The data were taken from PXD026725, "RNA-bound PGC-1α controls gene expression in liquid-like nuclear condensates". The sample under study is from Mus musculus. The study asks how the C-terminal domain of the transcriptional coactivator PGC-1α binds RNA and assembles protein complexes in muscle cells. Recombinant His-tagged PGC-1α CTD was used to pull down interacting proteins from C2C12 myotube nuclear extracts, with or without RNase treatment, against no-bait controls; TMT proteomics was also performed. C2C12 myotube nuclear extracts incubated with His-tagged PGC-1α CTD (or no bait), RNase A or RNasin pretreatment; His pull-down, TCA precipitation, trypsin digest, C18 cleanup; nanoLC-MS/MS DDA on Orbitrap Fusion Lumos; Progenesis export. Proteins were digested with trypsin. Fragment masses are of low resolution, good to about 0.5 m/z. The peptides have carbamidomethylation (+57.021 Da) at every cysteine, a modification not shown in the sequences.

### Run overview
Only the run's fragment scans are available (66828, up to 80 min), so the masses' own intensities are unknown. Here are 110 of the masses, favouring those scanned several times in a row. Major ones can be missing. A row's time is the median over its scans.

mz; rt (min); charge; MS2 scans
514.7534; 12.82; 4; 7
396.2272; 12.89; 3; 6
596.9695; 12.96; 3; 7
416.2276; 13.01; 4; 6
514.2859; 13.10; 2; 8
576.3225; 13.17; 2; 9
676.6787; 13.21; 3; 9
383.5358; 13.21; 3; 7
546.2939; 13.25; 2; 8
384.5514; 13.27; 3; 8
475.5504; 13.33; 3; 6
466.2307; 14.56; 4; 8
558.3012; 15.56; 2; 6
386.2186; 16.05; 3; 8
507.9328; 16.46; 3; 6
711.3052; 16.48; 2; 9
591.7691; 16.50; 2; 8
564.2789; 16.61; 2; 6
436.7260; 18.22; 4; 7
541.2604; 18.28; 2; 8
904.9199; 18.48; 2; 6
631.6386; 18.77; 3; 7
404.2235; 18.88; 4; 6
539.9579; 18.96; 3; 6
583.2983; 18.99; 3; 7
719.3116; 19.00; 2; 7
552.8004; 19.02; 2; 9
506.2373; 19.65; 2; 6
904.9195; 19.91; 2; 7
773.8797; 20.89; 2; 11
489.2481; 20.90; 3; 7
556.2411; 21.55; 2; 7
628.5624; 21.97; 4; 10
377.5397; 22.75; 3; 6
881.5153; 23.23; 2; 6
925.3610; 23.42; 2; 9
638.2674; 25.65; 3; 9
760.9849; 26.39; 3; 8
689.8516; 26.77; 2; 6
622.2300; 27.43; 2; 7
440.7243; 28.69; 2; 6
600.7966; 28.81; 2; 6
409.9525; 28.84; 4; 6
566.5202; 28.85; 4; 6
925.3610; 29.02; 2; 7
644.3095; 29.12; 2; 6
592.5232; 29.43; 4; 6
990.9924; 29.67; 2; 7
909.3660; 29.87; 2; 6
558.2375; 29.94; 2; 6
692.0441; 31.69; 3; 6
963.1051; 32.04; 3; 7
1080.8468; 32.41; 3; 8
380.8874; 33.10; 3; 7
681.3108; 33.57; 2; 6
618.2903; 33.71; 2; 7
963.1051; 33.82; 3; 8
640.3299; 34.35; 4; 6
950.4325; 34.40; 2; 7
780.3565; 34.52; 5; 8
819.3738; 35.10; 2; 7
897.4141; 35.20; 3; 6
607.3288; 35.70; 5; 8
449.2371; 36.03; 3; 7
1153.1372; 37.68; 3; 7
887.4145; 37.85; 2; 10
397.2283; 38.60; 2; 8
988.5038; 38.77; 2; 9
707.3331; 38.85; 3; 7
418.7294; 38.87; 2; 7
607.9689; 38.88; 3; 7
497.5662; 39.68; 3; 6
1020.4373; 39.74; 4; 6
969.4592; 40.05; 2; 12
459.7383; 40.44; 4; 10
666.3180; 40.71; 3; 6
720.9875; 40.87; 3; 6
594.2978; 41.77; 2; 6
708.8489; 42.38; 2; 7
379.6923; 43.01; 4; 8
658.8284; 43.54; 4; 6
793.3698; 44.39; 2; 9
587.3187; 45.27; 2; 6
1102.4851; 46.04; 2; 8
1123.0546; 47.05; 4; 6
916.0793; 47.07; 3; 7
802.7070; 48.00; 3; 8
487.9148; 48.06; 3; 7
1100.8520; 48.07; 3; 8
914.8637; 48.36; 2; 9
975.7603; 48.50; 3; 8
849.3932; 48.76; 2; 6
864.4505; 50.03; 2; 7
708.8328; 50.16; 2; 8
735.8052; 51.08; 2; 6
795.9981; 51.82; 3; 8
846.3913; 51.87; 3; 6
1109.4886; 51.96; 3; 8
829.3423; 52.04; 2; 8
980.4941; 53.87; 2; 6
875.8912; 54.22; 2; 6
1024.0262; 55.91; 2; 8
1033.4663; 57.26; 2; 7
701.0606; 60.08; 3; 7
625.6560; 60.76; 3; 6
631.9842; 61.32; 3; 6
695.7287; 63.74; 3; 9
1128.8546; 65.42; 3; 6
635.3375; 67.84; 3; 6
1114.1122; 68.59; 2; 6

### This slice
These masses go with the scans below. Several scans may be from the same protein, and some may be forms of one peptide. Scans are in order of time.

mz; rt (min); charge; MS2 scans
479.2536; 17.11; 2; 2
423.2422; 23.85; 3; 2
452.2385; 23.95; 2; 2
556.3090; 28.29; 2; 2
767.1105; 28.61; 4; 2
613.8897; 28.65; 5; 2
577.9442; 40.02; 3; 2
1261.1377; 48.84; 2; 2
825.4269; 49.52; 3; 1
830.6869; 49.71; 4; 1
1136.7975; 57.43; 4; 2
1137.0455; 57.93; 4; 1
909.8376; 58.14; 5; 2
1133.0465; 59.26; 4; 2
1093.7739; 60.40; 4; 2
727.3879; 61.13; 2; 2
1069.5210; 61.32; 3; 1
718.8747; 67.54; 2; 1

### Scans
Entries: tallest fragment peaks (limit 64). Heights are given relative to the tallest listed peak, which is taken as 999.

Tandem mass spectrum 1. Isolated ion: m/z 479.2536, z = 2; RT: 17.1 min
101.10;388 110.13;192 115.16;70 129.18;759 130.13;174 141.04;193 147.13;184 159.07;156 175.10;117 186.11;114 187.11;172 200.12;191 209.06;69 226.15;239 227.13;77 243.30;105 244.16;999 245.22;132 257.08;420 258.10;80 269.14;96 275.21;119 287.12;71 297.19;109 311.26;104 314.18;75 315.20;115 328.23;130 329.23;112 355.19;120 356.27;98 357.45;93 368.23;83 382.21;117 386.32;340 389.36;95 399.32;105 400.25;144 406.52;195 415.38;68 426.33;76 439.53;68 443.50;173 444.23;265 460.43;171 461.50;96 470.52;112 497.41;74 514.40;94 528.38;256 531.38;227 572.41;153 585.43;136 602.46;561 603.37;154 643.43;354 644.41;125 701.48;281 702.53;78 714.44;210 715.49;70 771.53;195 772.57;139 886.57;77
Peptide call: (ac)-LSERDAPK
Estimated confidence: high, 98%
Could also be: none found
Protein: Protocadherin beta-8 (Pcdhb8, Q91XZ2)
Interpreted peaks: y2+ = 244.16, y1-H2O+ = 129.18, b5+ = 643.43, b4+ = 528.38, y2-H2O+ or b2-NH3+ = 226.15, b6+ = 714.44, y1+ = 147.13, b5+ 13C = 644.41, y3+ = 315.20, p-H2O++ = 470.52, y3-H2O+ = 297.19, b2+ = 243.30

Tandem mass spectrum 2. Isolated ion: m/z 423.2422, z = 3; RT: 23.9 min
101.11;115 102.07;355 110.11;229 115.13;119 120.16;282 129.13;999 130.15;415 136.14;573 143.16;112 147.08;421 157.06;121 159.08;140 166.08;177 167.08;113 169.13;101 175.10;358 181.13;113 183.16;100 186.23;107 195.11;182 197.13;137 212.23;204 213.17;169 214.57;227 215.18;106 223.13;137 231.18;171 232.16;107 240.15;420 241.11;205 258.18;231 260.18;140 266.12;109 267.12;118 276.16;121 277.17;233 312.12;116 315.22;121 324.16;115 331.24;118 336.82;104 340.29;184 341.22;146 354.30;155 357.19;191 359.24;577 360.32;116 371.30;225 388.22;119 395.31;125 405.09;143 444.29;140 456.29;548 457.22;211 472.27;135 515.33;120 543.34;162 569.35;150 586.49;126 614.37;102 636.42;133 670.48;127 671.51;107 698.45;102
Peptide call: RTTPPTAATPVR
Estimated confidence: high, 99%
Could also be: none found
Protein: Fibronectin (Fn1, P11276)
Interpreted peaks: a1+ = 129.13, b3+ = 359.24, b4+ = 456.29, b2-H2O+ = 240.15, y1+ = 175.10, b5++ = 277.17, b2+ = 258.18, y3+ = 371.30, b4+ 13C = 457.22, y5+ = 543.34, y4+ = 472.27, b6-H2O+ = 636.42, a3+ = 331.24, b3+ 13C = 360.32, y6+ = 614.37

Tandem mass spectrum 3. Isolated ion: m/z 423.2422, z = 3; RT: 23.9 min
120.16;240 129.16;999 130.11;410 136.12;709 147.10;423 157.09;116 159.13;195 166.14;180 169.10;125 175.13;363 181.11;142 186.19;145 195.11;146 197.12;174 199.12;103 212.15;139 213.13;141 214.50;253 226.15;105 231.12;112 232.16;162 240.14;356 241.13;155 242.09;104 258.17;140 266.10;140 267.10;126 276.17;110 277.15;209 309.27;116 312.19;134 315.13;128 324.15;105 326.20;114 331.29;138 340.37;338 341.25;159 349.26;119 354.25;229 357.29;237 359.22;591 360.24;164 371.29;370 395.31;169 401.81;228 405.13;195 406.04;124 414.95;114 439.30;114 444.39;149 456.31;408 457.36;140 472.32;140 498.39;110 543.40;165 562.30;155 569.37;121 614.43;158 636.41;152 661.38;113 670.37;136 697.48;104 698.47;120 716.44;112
The same precursor as scan 2 and at about the same time. The peaks in common include scan 2's b2+, b3+, b4+, y1+, y3+, y4+, y5+ and y6+.
Peptide call: RTTPPTAATPVR
Estimated confidence: high, 99%
Could also be: none found
Protein: Fibronectin (Fn1, P11276)
Interpreted peaks: a1+ = 129.16, b3+ = 359.22, b4+ = 456.31, y3+ = 371.29, y1+ = 175.13, b2-H2O+ = 240.14, y3-NH3+ or b7-H2O++ = 354.25, y5+ = 543.40, b3+ 13C = 360.24, y6+ = 614.43, b6-H2O+ = 636.41, b2+ = 258.17, b4+ 13C = 457.36, y4+ = 472.32, a3+ = 331.29, b4-NH3+ = 439.30

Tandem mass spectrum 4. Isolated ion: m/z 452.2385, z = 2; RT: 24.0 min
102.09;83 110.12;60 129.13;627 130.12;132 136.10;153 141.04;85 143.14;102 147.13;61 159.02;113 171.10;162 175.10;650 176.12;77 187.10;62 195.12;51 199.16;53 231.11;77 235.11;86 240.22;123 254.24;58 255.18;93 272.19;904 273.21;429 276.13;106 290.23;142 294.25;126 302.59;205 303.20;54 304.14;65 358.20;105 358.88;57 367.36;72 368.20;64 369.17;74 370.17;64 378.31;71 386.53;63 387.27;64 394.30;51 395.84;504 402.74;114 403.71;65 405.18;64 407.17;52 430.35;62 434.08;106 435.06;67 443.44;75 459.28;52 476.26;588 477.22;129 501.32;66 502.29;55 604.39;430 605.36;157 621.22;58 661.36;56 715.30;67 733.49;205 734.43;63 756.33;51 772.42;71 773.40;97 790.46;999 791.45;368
Peptide call: IGEKWDR
Estimated confidence: fairly high, 95%
Could also be: none found
Protein: Fibronectin (Fn1, P11276)
Interpreted peaks: y6+ = 790.46, a3+ = 272.19, y1+ = 175.10, y3+ = 476.26, y6++ = 395.84, y4+ = 604.39, y6+ 13C = 791.45, y5+ = 733.49, b2+ = 171.10, y4+ 13C = 605.36, y2+ = 290.23, y3+ 13C = 477.22, Imm-W = 159.02, y5-H2O++ = 358.20, a2+ = 143.14, y6-NH3+ = 773.40, p-H2O++ = 443.44, y5++ = 367.36, y6-H2O+ = 772.42, y5+ 13C = 734.43, y3-NH3+ = 459.28

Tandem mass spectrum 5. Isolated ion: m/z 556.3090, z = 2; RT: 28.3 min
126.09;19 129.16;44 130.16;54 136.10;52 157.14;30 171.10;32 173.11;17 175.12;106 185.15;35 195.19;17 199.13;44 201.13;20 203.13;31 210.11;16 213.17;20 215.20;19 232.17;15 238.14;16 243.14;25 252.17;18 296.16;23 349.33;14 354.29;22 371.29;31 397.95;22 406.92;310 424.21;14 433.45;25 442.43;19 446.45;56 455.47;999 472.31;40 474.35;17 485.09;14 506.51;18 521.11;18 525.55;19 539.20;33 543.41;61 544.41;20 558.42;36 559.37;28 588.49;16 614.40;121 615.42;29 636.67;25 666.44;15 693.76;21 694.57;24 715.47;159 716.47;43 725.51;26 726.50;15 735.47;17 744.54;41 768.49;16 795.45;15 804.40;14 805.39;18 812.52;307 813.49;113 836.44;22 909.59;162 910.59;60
Relative to scan 2, the neutral mass is about 156.10 Da lighter. The peaks in common include scan 2's y3+, y4+, y5+ and y6+. Shifted by that mass: that scan's b3+ to 203.13 (b2+ here).
Peptide call: TTPPTAATPVR
Estimated confidence: high, 99%
Could also be: none found
Protein: Fibronectin (Fn1, P11276)
Interpreted peaks: y9++ = 455.47, y8++ = 406.92, y8+ = 812.52, y9+ = 909.59, y7+ = 715.47, y6+ = 614.40, y8+ 13C = 813.49, y1+ or a2+ = 175.12, y5+ = 543.41, y9+ 13C = 910.59, y7+ 13C = 716.47, y4+ = 472.31, b2-H2O+ = 185.15, y3+ = 371.29, b2+ = 203.13, y1-H2O+ = 157.14, y6+ 13C = 615.42, y3-NH3+ = 354.29, y5+ 13C = 544.41

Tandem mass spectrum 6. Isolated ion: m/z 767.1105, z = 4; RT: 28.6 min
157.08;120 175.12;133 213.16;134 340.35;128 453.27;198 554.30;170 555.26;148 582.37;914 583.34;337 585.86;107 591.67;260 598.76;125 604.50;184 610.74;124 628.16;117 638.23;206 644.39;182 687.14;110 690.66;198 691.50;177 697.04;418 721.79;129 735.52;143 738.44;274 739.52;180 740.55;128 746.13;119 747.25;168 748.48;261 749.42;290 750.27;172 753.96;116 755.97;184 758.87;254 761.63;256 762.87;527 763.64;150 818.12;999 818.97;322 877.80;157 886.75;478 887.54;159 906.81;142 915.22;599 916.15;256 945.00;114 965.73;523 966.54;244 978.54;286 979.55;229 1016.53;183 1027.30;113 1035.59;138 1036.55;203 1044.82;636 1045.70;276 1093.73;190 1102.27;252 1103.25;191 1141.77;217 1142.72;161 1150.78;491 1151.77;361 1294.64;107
Peptide call: RPGAAEPSPDGTTGHTYNQYTQRYNQR
Estimated confidence: high, 99%
Could also be: none found
Protein: Fibronectin (Fn1, P11276)
Interpreted peaks: y12++ = 818.12, b6+ = 582.37, y17++ = 1044.82, y14++ = 915.22, p-H2O++++ = 762.87, y15++ or y7+ = 965.73, y19++ = 1150.78, y13++ = 886.75, y17+++ = 697.04, b6+ 13C = 583.34, b8-NH3+ = 749.42, b10+ = 978.54, a8+ = 738.44, b8-H2O+ = 748.48, y13+++ = 591.67, y18++ = 1102.27, b5+ = 453.27, b8-NH3+ 13C = 750.27, b11+ = 1035.59, y1+ = 175.12, b7++ = 340.35, y1-H2O+ = 157.08, b14+ = 1294.64

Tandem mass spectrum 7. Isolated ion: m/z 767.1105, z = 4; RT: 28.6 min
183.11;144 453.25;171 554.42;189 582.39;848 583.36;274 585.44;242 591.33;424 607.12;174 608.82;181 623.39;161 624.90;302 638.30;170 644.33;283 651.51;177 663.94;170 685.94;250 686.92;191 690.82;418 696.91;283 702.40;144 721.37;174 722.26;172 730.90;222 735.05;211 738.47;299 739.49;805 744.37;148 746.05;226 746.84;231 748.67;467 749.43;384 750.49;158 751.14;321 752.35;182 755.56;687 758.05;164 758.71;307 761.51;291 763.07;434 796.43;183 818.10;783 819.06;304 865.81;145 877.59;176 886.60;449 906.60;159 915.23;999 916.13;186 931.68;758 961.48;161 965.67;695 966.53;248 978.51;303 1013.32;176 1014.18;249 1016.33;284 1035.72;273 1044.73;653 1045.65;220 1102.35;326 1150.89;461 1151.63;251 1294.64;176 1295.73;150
The same precursor as scan 6 and at about the same time. The peaks in common include scan 6's y12++, y13++, y13+++, y14++, y17++, y17+++, y18++ and y19++.
Peptide call: RPGAAEPSPDGTTGHTYNQYTQRYNQR
Estimated confidence: high, 99%
Could also be: none found
Protein: Fibronectin (Fn1, P11276)
Interpreted peaks: y14++ = 915.23, b6+ = 582.39, y12++ = 818.10, y7+ or y15++ = 965.67, y17++ = 1044.73, y19++ = 1150.89, y13++ = 886.60, p-H2O++++ = 763.07, y13+++ = 591.33, y18++ = 1102.35, b10+ = 978.51, a8+ = 738.47, y16++ = 1016.33, y15+++ = 644.33, y17+++ = 696.91, b6+ 13C = 583.36, b11+ or y17-H2O++ = 1035.72, y10++ = 685.94, b21+++ or y18+++ = 735.05, y13-H2O++ = 877.59, b14+ = 1294.64, b5+ = 453.25, b16-H2O++ = 758.05, b10-NH3+ = 961.48, b14+ 13C = 1295.73

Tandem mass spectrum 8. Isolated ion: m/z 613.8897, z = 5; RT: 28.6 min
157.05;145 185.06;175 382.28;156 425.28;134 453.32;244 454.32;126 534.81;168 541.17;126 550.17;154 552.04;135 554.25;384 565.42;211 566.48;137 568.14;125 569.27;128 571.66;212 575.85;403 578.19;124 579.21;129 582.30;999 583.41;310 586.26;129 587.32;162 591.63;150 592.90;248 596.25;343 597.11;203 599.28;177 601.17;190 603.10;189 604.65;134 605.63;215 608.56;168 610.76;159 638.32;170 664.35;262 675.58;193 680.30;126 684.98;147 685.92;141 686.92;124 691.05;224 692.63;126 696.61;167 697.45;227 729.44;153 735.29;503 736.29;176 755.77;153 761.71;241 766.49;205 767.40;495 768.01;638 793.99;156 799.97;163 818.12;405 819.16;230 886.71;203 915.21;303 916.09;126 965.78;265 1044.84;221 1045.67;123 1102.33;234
The same neutral mass as scan 6, at another charge and at about the same time. The peaks in common include scan 6's b5+, b6+, y12++, y13++, y13+++, y14++, y17++ and y18++.
Peptide call: RPGAAEPSPDGTTGHTYNQYTQRYNQR
Estimated confidence: high, 99%
Could also be: none found
Protein: Fibronectin (Fn1, P11276)
Interpreted peaks: b6+ = 582.30, y18+++ = 735.29, y12++ = 818.12, b6+ 13C = 583.41, y14++ = 915.21, y15++ or y7+ = 965.78, b5+ = 453.32, y18++ = 1102.33, y17++ = 1044.84, b8+ = 766.49, y13++ = 886.71, b4+ = 382.28, y13+++ = 591.63

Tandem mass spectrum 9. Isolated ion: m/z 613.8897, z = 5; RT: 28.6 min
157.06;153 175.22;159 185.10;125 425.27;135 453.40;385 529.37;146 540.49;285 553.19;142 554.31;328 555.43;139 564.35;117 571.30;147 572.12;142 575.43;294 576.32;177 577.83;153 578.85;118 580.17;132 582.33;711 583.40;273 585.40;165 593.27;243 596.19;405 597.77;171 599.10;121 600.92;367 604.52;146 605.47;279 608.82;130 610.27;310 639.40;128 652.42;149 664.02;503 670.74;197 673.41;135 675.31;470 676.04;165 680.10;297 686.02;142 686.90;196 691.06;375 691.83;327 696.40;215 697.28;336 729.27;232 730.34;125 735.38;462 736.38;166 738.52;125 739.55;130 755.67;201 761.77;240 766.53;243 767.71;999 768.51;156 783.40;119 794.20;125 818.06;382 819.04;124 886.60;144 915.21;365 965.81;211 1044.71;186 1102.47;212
The same precursor as scan 8 and at about the same time. The peaks in common include that scan's b6+, b8+, y12++, y13++, y14++, y17++, y18++ and y18+++.
Peptide call: RPGAAEPSPDGTTGHTYNQYTQRYNQR
Estimated confidence: high, 99%
Could also be: none found
Protein: Fibronectin (Fn1, P11276)
Interpreted peaks: b6+ = 582.33, y18+++ = 735.38, b5+ = 453.40, y12++ = 818.06, y14++ = 915.21, b6+ 13C = 583.40, b8+ = 766.53, y18++ = 1102.47, y15++ or y7+ = 965.81, y17++ = 1044.71, y1+ = 175.22, y13++ = 886.60, y10++ = 686.02, a8+ = 738.52, b6-H2O+ = 564.35

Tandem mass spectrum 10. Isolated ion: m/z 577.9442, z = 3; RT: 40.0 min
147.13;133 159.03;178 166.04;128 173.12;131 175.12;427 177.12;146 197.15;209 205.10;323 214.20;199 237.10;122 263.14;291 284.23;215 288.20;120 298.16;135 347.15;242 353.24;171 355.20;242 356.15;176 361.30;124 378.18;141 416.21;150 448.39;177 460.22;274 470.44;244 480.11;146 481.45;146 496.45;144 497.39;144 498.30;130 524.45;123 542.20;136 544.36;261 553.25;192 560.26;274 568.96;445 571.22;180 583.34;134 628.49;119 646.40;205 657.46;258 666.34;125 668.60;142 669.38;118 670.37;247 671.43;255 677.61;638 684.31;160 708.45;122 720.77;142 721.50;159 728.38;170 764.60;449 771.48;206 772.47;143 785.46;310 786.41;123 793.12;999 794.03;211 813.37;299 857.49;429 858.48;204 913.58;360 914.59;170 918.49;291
Peptide call: FGSSPQRDPNWIGDR
Estimated confidence: high, 99%
Could also be: none found
Protein: Protein CASC3 (Casc3, Q8K3W3)
Interpreted peaks: y14++ = 793.12, y11++ = 677.61, y13++ = 764.60, y7+ = 857.49, y1+ = 175.12, b2+ = 205.10, y4+ = 460.22, y3+ = 347.15, y5+ = 646.40, y7+ 13C = 858.48, Imm-W = 159.03, a2+ = 177.12, y12++ = 720.77

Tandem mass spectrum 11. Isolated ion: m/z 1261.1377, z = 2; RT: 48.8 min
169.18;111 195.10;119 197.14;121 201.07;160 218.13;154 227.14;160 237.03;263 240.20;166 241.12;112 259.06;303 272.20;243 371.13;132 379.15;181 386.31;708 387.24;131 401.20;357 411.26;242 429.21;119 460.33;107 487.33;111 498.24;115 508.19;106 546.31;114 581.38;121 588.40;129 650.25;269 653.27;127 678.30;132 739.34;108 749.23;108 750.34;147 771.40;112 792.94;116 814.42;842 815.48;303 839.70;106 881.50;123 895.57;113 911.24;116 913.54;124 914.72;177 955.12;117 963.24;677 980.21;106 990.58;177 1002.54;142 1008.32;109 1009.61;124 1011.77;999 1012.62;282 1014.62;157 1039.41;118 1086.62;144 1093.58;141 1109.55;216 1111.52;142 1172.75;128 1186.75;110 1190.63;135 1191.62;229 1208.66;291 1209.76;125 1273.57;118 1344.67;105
Peptide call: AAEEVPPPSEGLASTATVPETTPAAK
Estimated confidence: high, 99%
Could also be: none found
Protein: Protein CASC3 (Casc3, Q8K3W3)
Interpreted peaks: y21++ = 1011.77, y8+ = 814.42, y4+ = 386.31, y20++ = 963.24, b4+ = 401.20, y8+ 13C = 815.48, b3+ = 272.20, y19++ = 914.72, y10+ = 1014.62, y2+ = 218.13, y4+ 13C = 387.24, y6+ = 588.40, y9+ = 913.54, y13+ = 1273.57, y9-H2O+ = 895.57, y5+ = 487.33, y12+ = 1186.75, y14+ = 1344.67

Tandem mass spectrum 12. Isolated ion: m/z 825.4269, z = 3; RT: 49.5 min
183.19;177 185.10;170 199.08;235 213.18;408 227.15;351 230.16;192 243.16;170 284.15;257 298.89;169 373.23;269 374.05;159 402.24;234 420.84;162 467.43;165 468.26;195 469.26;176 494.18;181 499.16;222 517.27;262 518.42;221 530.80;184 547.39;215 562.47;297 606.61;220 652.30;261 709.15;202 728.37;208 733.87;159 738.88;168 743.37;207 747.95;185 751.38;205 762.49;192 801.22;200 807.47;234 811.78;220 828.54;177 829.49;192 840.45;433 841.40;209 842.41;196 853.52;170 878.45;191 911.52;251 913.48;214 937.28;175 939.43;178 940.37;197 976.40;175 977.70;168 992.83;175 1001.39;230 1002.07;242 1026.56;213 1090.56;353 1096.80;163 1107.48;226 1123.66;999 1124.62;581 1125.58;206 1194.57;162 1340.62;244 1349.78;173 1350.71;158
Peptide call: LEQTPVRDPSPEPDAPLLGSPEK as its M+2 isotope
Estimated confidence: fairly high, 90%
Could also be: LEQ(deam)TPVRDPSPEPDAPLLGSPEK as its M+1 isotope, very low, 5%
The extra dalton could be deamidation or an isotope peak.
Protein: Protein CASC3 (Casc3, Q8K3W3)
Interpreted peaks (first sequence): y11+ = 1123.66, y11+ 13C = 1124.62, y8+ = 840.45, y11++ or b10++ = 562.47, y3+ = 373.23, y5+ = 517.27, y9+ = 911.52, b7-NH3+ = 807.47, y10+ = 1026.56, y8+ 13C = 841.40, y7+ = 743.37, b8+ = 939.43, y13+ or b12+ = 1349.78, b2+ = 243.16, y8++ = 420.84

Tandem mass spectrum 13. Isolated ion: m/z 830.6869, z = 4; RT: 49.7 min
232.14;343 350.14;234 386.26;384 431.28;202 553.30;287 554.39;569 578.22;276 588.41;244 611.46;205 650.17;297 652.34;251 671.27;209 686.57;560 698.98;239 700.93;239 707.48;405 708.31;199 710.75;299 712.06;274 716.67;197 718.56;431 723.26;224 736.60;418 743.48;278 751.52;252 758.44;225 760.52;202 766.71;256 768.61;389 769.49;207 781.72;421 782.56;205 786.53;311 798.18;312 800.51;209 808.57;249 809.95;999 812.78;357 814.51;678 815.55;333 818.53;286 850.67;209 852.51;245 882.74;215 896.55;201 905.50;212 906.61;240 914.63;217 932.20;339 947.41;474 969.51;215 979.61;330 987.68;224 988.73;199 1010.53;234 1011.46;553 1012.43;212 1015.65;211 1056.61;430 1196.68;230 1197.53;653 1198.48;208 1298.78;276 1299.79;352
Relative to scan 11, the neutral mass is about 798.46 Da heavier. Recurring here: that scan's y6+, y8+ and y19++.
Peptide call: TKVGDAVKAAEEVPPPSEGLASTATVPETTPAAK
Estimated confidence: fairly high, 90%
Could also be: none found
Protein: Protein CASC3 (Casc3, Q8K3W3)
Interpreted peaks: y8+ = 814.51, y21++ or b31+++ = 1011.46, y4+ or b4+ = 386.26, b19++ = 932.20, y8+ 13C = 815.55, b13++ = 650.17, b13+ = 1298.78, b9-H2O+ = 852.51, y6+ = 588.41, y19++ = 914.63, b7+ = 671.27, y9-NH3+ = 896.55

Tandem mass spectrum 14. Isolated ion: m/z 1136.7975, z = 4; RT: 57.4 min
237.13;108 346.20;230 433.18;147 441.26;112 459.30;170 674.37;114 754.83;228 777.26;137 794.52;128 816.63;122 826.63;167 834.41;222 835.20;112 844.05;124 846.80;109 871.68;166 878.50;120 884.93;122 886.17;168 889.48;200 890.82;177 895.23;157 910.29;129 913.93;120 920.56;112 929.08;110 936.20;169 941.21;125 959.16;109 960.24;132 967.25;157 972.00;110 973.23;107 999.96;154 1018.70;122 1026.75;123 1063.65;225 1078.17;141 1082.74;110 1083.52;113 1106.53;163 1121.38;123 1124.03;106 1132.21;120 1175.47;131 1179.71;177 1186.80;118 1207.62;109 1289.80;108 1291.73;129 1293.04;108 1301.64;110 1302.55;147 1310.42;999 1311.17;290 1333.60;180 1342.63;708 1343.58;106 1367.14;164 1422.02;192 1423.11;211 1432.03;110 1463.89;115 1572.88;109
Peptide call: TPFITNPGYDTENGIQLPGTTHQQPSVGQQM(ox)IFEEHGFRR
Estimated confidence: low, 60%
Could also be: none found
Protein: Fibronectin (Fn1, P11276), if the peptide is right
Interpreted peaks: y23++ = 1342.63, b3+ = 346.20, b4+ = 459.30, b10+ = 1106.53, y23+++ = 895.23, y21+++ = 844.05, b6+ = 674.37, b4-H2O+ = 441.26, b11+ = 1207.62

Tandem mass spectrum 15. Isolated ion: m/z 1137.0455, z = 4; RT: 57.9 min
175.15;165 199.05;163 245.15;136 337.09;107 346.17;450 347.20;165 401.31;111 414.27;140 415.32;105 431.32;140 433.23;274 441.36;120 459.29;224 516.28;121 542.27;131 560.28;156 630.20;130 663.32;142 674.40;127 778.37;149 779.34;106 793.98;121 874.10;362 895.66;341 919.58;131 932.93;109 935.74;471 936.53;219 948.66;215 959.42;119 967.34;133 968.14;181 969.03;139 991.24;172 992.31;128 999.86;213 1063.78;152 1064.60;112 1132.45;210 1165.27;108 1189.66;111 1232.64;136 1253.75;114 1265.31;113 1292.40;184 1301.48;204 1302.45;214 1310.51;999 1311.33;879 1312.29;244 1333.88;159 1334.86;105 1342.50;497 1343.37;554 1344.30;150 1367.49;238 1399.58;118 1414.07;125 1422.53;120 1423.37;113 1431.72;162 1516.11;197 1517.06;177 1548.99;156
Peptide call: TPFITNPGYDTEN(deam)GIQLPGTTHQQPSVGQQM(ox)IFEEHGFRR
Estimated confidence: low, 45%
Could also be: TPFITNPGYDTENGIQLPGTTHQQPSVGQ(deam)QM(ox)IFEEHGFRR, very low, 10%; TPFITNPGYDTENGIQLPGTTHQQPSVGQQ(deam)M(ox)IFEEHGFRR, very low, 10%; TPFITNPGYDTENGIQLPGTTHQ(deam)QPSVGQQM(ox)IFEEHGFRR, very low, 5%
Too few site-determining ions to place the modification firmly.
Protein: Fibronectin (Fn1, P11276), if the peptide is right
Interpreted peaks (first sequence): y23++ = 1342.50, b3+ = 346.17, b4+ = 459.29, y1+ = 175.15, b2+ = 199.05, b5+ = 560.28, a4+ = 431.32, b5-H2O+ = 542.27, b6+ = 674.40, y21++ = 1265.31, b11-H2O+ = 1189.66, y6++ = 401.31, y24+++ = 932.93

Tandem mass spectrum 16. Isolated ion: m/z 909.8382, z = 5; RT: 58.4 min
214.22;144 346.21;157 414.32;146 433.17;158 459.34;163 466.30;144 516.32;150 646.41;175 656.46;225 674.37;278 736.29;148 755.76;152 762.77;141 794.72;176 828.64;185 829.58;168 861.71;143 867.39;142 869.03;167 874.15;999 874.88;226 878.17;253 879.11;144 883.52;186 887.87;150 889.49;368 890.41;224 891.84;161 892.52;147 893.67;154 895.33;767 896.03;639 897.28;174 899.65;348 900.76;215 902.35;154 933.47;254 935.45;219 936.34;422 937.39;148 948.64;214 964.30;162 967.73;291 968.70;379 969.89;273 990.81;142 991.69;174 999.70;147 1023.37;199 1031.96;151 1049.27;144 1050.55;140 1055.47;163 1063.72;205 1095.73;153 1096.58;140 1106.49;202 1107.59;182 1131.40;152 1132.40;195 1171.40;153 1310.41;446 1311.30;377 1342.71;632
Peptide call: TPFITNPGYDTENGIQLPGTTHQQ(deam)PSVGQQM(ox)IFEEHGFRR
Estimated confidence: very low, 15%
Could also be: TPFITNPGYDTENGIQLPGTTHQQPSVGQQ(deam)M(ox)IFEEHGFRR, very low, 15%; TPFITNPGYDTENGIQLPGTTHQQPSVGQ(deam)QM(ox)IFEEHGFRR, very low, 15%; TPFITNPGYDTEN(deam)GIQLPGTTHQQPSVGQQM(ox)IFEEHGFRR, very low, 10%
Too few site-determining ions to place the modification firmly.
Protein: Fibronectin (Fn1, P11276), if the peptide is right
Interpreted peaks (first sequence): y23+++ = 895.33, y23++ = 1342.71, y16++ = 967.73, b6+ = 674.37, b10+ = 1106.49, b4+ = 459.34, b3+ = 346.21, y17++ = 1031.96

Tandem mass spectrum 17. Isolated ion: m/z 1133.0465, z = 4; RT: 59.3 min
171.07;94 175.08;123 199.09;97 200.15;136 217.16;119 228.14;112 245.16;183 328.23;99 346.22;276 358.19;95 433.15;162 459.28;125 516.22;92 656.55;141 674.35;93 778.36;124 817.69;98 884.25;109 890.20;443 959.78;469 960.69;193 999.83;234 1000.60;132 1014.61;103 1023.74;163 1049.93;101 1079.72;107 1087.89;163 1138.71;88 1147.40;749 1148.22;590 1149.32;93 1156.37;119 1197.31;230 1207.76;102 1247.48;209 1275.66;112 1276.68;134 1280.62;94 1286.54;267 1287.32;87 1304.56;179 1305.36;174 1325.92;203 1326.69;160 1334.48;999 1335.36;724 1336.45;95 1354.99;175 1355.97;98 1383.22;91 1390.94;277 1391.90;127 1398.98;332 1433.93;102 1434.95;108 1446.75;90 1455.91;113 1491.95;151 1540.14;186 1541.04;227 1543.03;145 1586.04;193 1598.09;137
Peptide call: TPFITNPGYDTEN(deam)GIQLPGTTHQQPSVGQQMIFEEHGFRR
Estimated confidence: very low, 35%
Could also be: TPFITNPGYDTENGIQLPGTTHQQ(deam)PSVGQQMIFEEHGFRR, very low, 15%; TPFITNPGYDTENGIQLPGTTHQ(deam)QPSVGQQMIFEEHGFRR, very low, 15%
Too few site-determining ions to place the modification firmly.
Protein: Fibronectin (Fn1, P11276), if the peptide is right
Interpreted peaks (first sequence): y23++ = 1334.48, y16++ = 959.78, y23+++ = 890.20, b26++ = 1398.98, y24++ = 1390.94, b3+ = 346.22, b29++ = 1541.04, y27++ = 1540.14, y10-NH3+ = 1304.56, y10-NH3+ 13C = 1305.36, y17++ = 1023.74, b4+ = 459.28, y1+ = 175.08, b11+ = 1207.76, b3-H2O+ = 328.23, b2+ = 199.09, a2+ = 171.07, b6+ = 674.35

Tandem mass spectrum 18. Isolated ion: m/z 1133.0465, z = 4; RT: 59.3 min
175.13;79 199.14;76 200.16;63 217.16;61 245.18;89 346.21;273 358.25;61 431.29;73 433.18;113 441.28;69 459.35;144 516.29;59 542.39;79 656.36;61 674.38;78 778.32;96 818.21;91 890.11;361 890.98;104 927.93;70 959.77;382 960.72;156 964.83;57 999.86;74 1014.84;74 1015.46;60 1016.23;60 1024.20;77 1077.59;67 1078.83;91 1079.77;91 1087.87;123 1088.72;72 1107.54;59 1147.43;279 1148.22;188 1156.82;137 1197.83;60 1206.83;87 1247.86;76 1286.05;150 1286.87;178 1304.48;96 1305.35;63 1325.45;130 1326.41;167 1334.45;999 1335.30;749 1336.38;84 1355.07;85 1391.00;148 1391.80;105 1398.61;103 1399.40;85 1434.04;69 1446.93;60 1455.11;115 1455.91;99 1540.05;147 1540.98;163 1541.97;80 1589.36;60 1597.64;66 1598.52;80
Peptide call: TPFITNPGYDTENGIQLPGTTHQQPSVGQ(deam)QMIFEEHGFRR
Estimated confidence: very low, 30%
Could also be: TPFITNPGYDTENGIQLPGTTHQQPSVGQQ(deam)MIFEEHGFRR, very low, 25%; TPFITNPGYDTENGIQLPGTTHQQ(deam)PSVGQQMIFEEHGFRR, very low, 20%; TPFITNPGYDTENGIQLPGTTHQ(deam)QPSVGQQMIFEEHGFRR, very low, 10%
Too few site-determining ions to place the modification firmly.
Protein: Fibronectin (Fn1, P11276)
Interpreted peaks (first sequence): y23++ = 1334.45, y16++ = 959.77, y23+++ = 890.11, b3+ = 346.21, b29++ = 1540.98, y22++ or y34+++ = 1286.05, y24++ = 1391.00, b4+ = 459.35, y19++ = 1156.82, y18++ = 1087.87, y25++ = 1455.11, b26++ = 1398.61, y10-NH3+ = 1304.48, y20++ = 1206.83, b25++ = 1355.07, b5-H2O+ = 542.39, y1+ = 175.13, b6+ = 674.38, y17++ = 1024.20, b2+ = 199.14, a4+ = 431.29, y24+++ = 927.93, b4-H2O+ = 441.28, y8+ = 1077.59, y28++ = 1597.64, y10-NH3+ 13C = 1305.35, b6-H2O+ = 656.36

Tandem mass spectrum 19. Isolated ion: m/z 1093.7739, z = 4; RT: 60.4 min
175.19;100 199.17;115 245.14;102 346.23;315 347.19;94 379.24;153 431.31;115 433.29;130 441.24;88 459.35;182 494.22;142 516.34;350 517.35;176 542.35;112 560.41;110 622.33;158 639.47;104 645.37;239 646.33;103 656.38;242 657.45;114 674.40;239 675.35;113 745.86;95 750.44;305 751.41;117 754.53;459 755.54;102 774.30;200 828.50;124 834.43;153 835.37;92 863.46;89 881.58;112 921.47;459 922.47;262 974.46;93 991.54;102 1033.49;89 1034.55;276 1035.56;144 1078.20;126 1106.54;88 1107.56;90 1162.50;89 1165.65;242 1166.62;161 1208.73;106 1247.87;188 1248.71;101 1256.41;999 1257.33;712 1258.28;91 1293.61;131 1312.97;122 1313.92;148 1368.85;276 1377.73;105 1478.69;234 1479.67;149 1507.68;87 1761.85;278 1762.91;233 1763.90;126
Peptide call: TPFITNPGYDTENGIQLPGTTHQQPSVGQQMIFEEHGFR
Estimated confidence: high, 99%
Could also be: none found
Protein: Fibronectin (Fn1, P11276)
Interpreted peaks: y22++ = 1256.41, b14++ = 754.53, y7+ = 921.47, y4+ = 516.34, b3+ = 346.23, y15+ = 1761.85, y8+ = 1034.55, y7+ 13C = 922.47, y9+ = 1165.65, b6-H2O+ = 656.38, y5+ = 645.37, b6+ = 674.40, y12+ = 1478.69, y15+ 13C = 1762.91, y6+ = 774.30, b4+ = 459.35, y9+ 13C = 1166.62, y3+ = 379.24, y12+ 13C = 1479.67, y8+ 13C = 1035.56, y10+ = 1293.61, y18++ = 1078.20, b8+ = 828.50, y23++ = 1312.97, b2+ = 199.17, a4+ = 431.31, b6-H2O+ 13C = 657.45, b6+ 13C = 675.35, b5-H2O+ = 542.35, y15++ = 881.58, b5+ = 560.41, y5+ 13C = 646.33, b9+ = 991.54, y1+ = 175.19, b9-NH3+ = 974.46, b4-H2O+ = 441.24, b10+ = 1106.54, b14+ = 1507.68

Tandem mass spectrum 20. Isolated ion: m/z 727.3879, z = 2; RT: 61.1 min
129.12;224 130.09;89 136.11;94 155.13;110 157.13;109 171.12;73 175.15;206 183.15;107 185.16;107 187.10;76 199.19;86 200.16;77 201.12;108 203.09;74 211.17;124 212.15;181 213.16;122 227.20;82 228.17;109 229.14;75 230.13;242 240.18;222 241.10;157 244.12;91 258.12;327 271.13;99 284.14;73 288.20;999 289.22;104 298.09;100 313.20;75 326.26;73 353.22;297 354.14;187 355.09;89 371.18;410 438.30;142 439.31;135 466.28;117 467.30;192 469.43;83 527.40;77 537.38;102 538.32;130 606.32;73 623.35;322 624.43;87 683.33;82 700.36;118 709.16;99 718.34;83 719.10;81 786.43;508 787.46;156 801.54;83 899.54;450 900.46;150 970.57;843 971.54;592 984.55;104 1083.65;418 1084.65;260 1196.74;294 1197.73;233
Peptide call: QELIALYGYDIR
Estimated confidence: high, 99%
Could also be: none found
Protein: Protein CASC3 (Casc3, Q8K3W3)
Interpreted peaks: y2+ = 288.20, y8+ = 970.57, y8+ 13C = 971.54, y6+ = 786.43, y7+ = 899.54, y9+ = 1083.65, b3+ = 371.18, b2+ = 258.12, y5+ = 623.35, b3-H2O+ = 353.22, y10+ = 1196.74, y9+ 13C = 1084.65, a2+ = 230.13, y10+ 13C = 1197.73, b2-H2O+ = 240.18, y1+ = 175.15, b4-NH3+ = 467.30, y6+ 13C = 787.46, y7+ 13C = 900.46, b5-NH3+ = 538.32, b4-H2O+ = 466.28, y1-H2O+ = 157.13, b5-H2O+ = 537.38, Imm-Y = 136.11, y5+ 13C = 624.43, p-H2O++ = 718.34, a5+ = 527.40, y5-NH3+ = 606.32

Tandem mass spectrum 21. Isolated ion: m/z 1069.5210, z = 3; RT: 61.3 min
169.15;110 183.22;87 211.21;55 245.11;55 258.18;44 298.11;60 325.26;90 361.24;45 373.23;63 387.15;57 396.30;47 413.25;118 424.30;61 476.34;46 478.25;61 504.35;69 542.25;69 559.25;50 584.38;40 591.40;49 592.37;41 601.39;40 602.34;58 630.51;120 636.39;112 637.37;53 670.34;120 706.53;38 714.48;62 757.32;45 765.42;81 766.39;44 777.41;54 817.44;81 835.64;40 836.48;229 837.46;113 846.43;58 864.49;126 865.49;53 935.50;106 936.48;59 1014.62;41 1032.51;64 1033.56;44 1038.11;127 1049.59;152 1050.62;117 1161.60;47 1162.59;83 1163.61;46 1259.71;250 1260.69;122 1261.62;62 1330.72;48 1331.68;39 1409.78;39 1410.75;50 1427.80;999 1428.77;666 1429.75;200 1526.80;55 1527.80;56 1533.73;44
Peptide call: DFKLSDASPAEDEQFVPAPLNVAETSSSVR
Estimated confidence: high, 99%
Could also be: none found
Protein: Kinectin (Ktn1, Q61595)
Interpreted peaks: y14+ = 1427.80, y14+ 13C = 1428.77, y12+ = 1259.71, y8+ = 836.48, y10+ = 1049.59, b8+ = 864.49, y12+ 13C = 1260.69, y12++ = 630.51, y10+ 13C = 1050.62, y6+ = 636.39, y9+ = 935.50, y11+ = 1162.59, y7+ = 765.42, b4+ = 504.35, b3-H2O+ = 373.23, y14++ = 714.48, y9+ 13C = 936.48, b8-H2O+ = 846.43, y15+ 13C = 1527.80, b2-H2O+ = 245.11, y15+ = 1526.80, b7+ = 777.41, b8+ 13C = 865.49, y6+ 13C = 637.37, y14-NH3+ = 1410.75, b5+ = 591.40, y13+ = 1330.72, b11+ = 1161.60, a4+ = 476.34, y11+ 13C = 1163.61, y3+ = 361.24, y7+ 13C = 766.39, b14+ = 1533.73, y14-H2O+ = 1409.78, y13+ 13C = 1331.68, b6+ = 706.53

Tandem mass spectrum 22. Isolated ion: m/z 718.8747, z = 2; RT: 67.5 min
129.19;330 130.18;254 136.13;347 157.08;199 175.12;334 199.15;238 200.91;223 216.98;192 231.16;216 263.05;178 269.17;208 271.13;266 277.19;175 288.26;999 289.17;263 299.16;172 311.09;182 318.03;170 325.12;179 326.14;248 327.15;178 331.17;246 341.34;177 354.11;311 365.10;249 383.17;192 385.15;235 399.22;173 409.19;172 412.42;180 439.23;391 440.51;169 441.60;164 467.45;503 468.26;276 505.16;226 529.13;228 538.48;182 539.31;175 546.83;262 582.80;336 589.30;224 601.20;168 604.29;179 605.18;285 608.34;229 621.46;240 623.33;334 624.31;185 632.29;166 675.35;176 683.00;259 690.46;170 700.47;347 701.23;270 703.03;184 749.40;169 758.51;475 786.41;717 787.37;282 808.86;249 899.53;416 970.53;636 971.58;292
Compared with scan 20, this peptide measures about 17.03 Da lighter. The peaks in common include scan 20's y1+, y2+, y5+, y6+, y7+ and y8+. Moved by the same mass: that scan's b3+ to 354.11.
Peptide call: (pyro)-QELIALYGYDIR
Estimated confidence: high, 99%
Could also be: none found
Protein: Protein CASC3 (Casc3, Q8K3W3)
Interpreted peaks: y2+ = 288.26, y6+ = 786.41, y8+ = 970.53, b4+ = 467.45, y7+ = 899.53, Imm-Y = 136.13, y5+ = 623.33, y1+ = 175.12, b3+ = 354.11, y8+ 13C = 971.58, y6+ 13C = 787.37, a3+ = 326.14

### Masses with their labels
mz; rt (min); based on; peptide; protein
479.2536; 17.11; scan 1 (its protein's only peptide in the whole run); (ac)-LSERDAPK; Pcdhb8 (rests on one peptide)
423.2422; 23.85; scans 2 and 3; RTTPPTAATPVR; Fn1
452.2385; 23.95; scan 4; IGEKWDR; Fn1
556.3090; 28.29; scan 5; TTPPTAATPVR; Fn1
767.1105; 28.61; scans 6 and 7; RPGAAEPSPDGTTGHTYNQYTQRYNQR; Fn1
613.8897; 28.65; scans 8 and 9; RPGAAEPSPDGTTGHTYNQYTQRYNQR; Fn1
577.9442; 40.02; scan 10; FGSSPQRDPNWIGDR; Casc3
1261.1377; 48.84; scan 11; AAEEVPPPSEGLASTATVPETTPAAK; Casc3
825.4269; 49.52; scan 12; LEQTPVRDPSPEPDAPLLGSPEK as its M+2 isotope; Casc3
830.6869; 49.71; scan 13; TKVGDAVKAAEEVPPPSEGLASTATVPETTPAAK; Casc3
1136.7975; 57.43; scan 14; TPFITNPGYDTENGIQLPGTTHQQPSVGQQM(ox)IFEEHGFRR (uncertain); Fn1, if the peptide is right
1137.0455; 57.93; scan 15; TPFITNPGYDTEN(deam)GIQLPGTTHQQPSVGQQM(ox)IFEEHGFRR (only a guess); Fn1, if the peptide is right
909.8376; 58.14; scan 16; TPFITNPGYDTENGIQLPGTTHQQ(deam)PSVGQQM(ox)IFEEHGFRR (only a guess); Fn1, if the peptide is right
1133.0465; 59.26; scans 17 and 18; TPFITNPGYDTEN(deam)GIQLPGTTHQQPSVGQQMIFEEHGFRR (only a guess); Fn1, if the peptide is right
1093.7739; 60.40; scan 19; TPFITNPGYDTENGIQLPGTTHQQPSVGQQMIFEEHGFR; Fn1
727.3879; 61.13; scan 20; QELIALYGYDIR; Casc3
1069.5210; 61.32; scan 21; DFKLSDASPAEDEQFVPAPLNVAETSSSVR; Ktn1
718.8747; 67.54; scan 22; (pyro)-QELIALYGYDIR; Casc3

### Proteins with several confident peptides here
- Scans 2, 3, 4, 5, 6, 7, 8, 9, 18 and 19: 6 peptides of Fibronectin (Fn1, P11276). These scans cover residues 2110-2160, 2350-2356 and 2425-2451 of its 2477 residues. Scans 14, 15, 16 and 17 may belong here too.
- Scans 10, 11, 12, 13, 20 and 22: 5 peptides of Protein CASC3 (Casc3, Q8K3W3). These scans cover residues 231-242, 260-274, 351-373 and 409-442 of its 698 residues.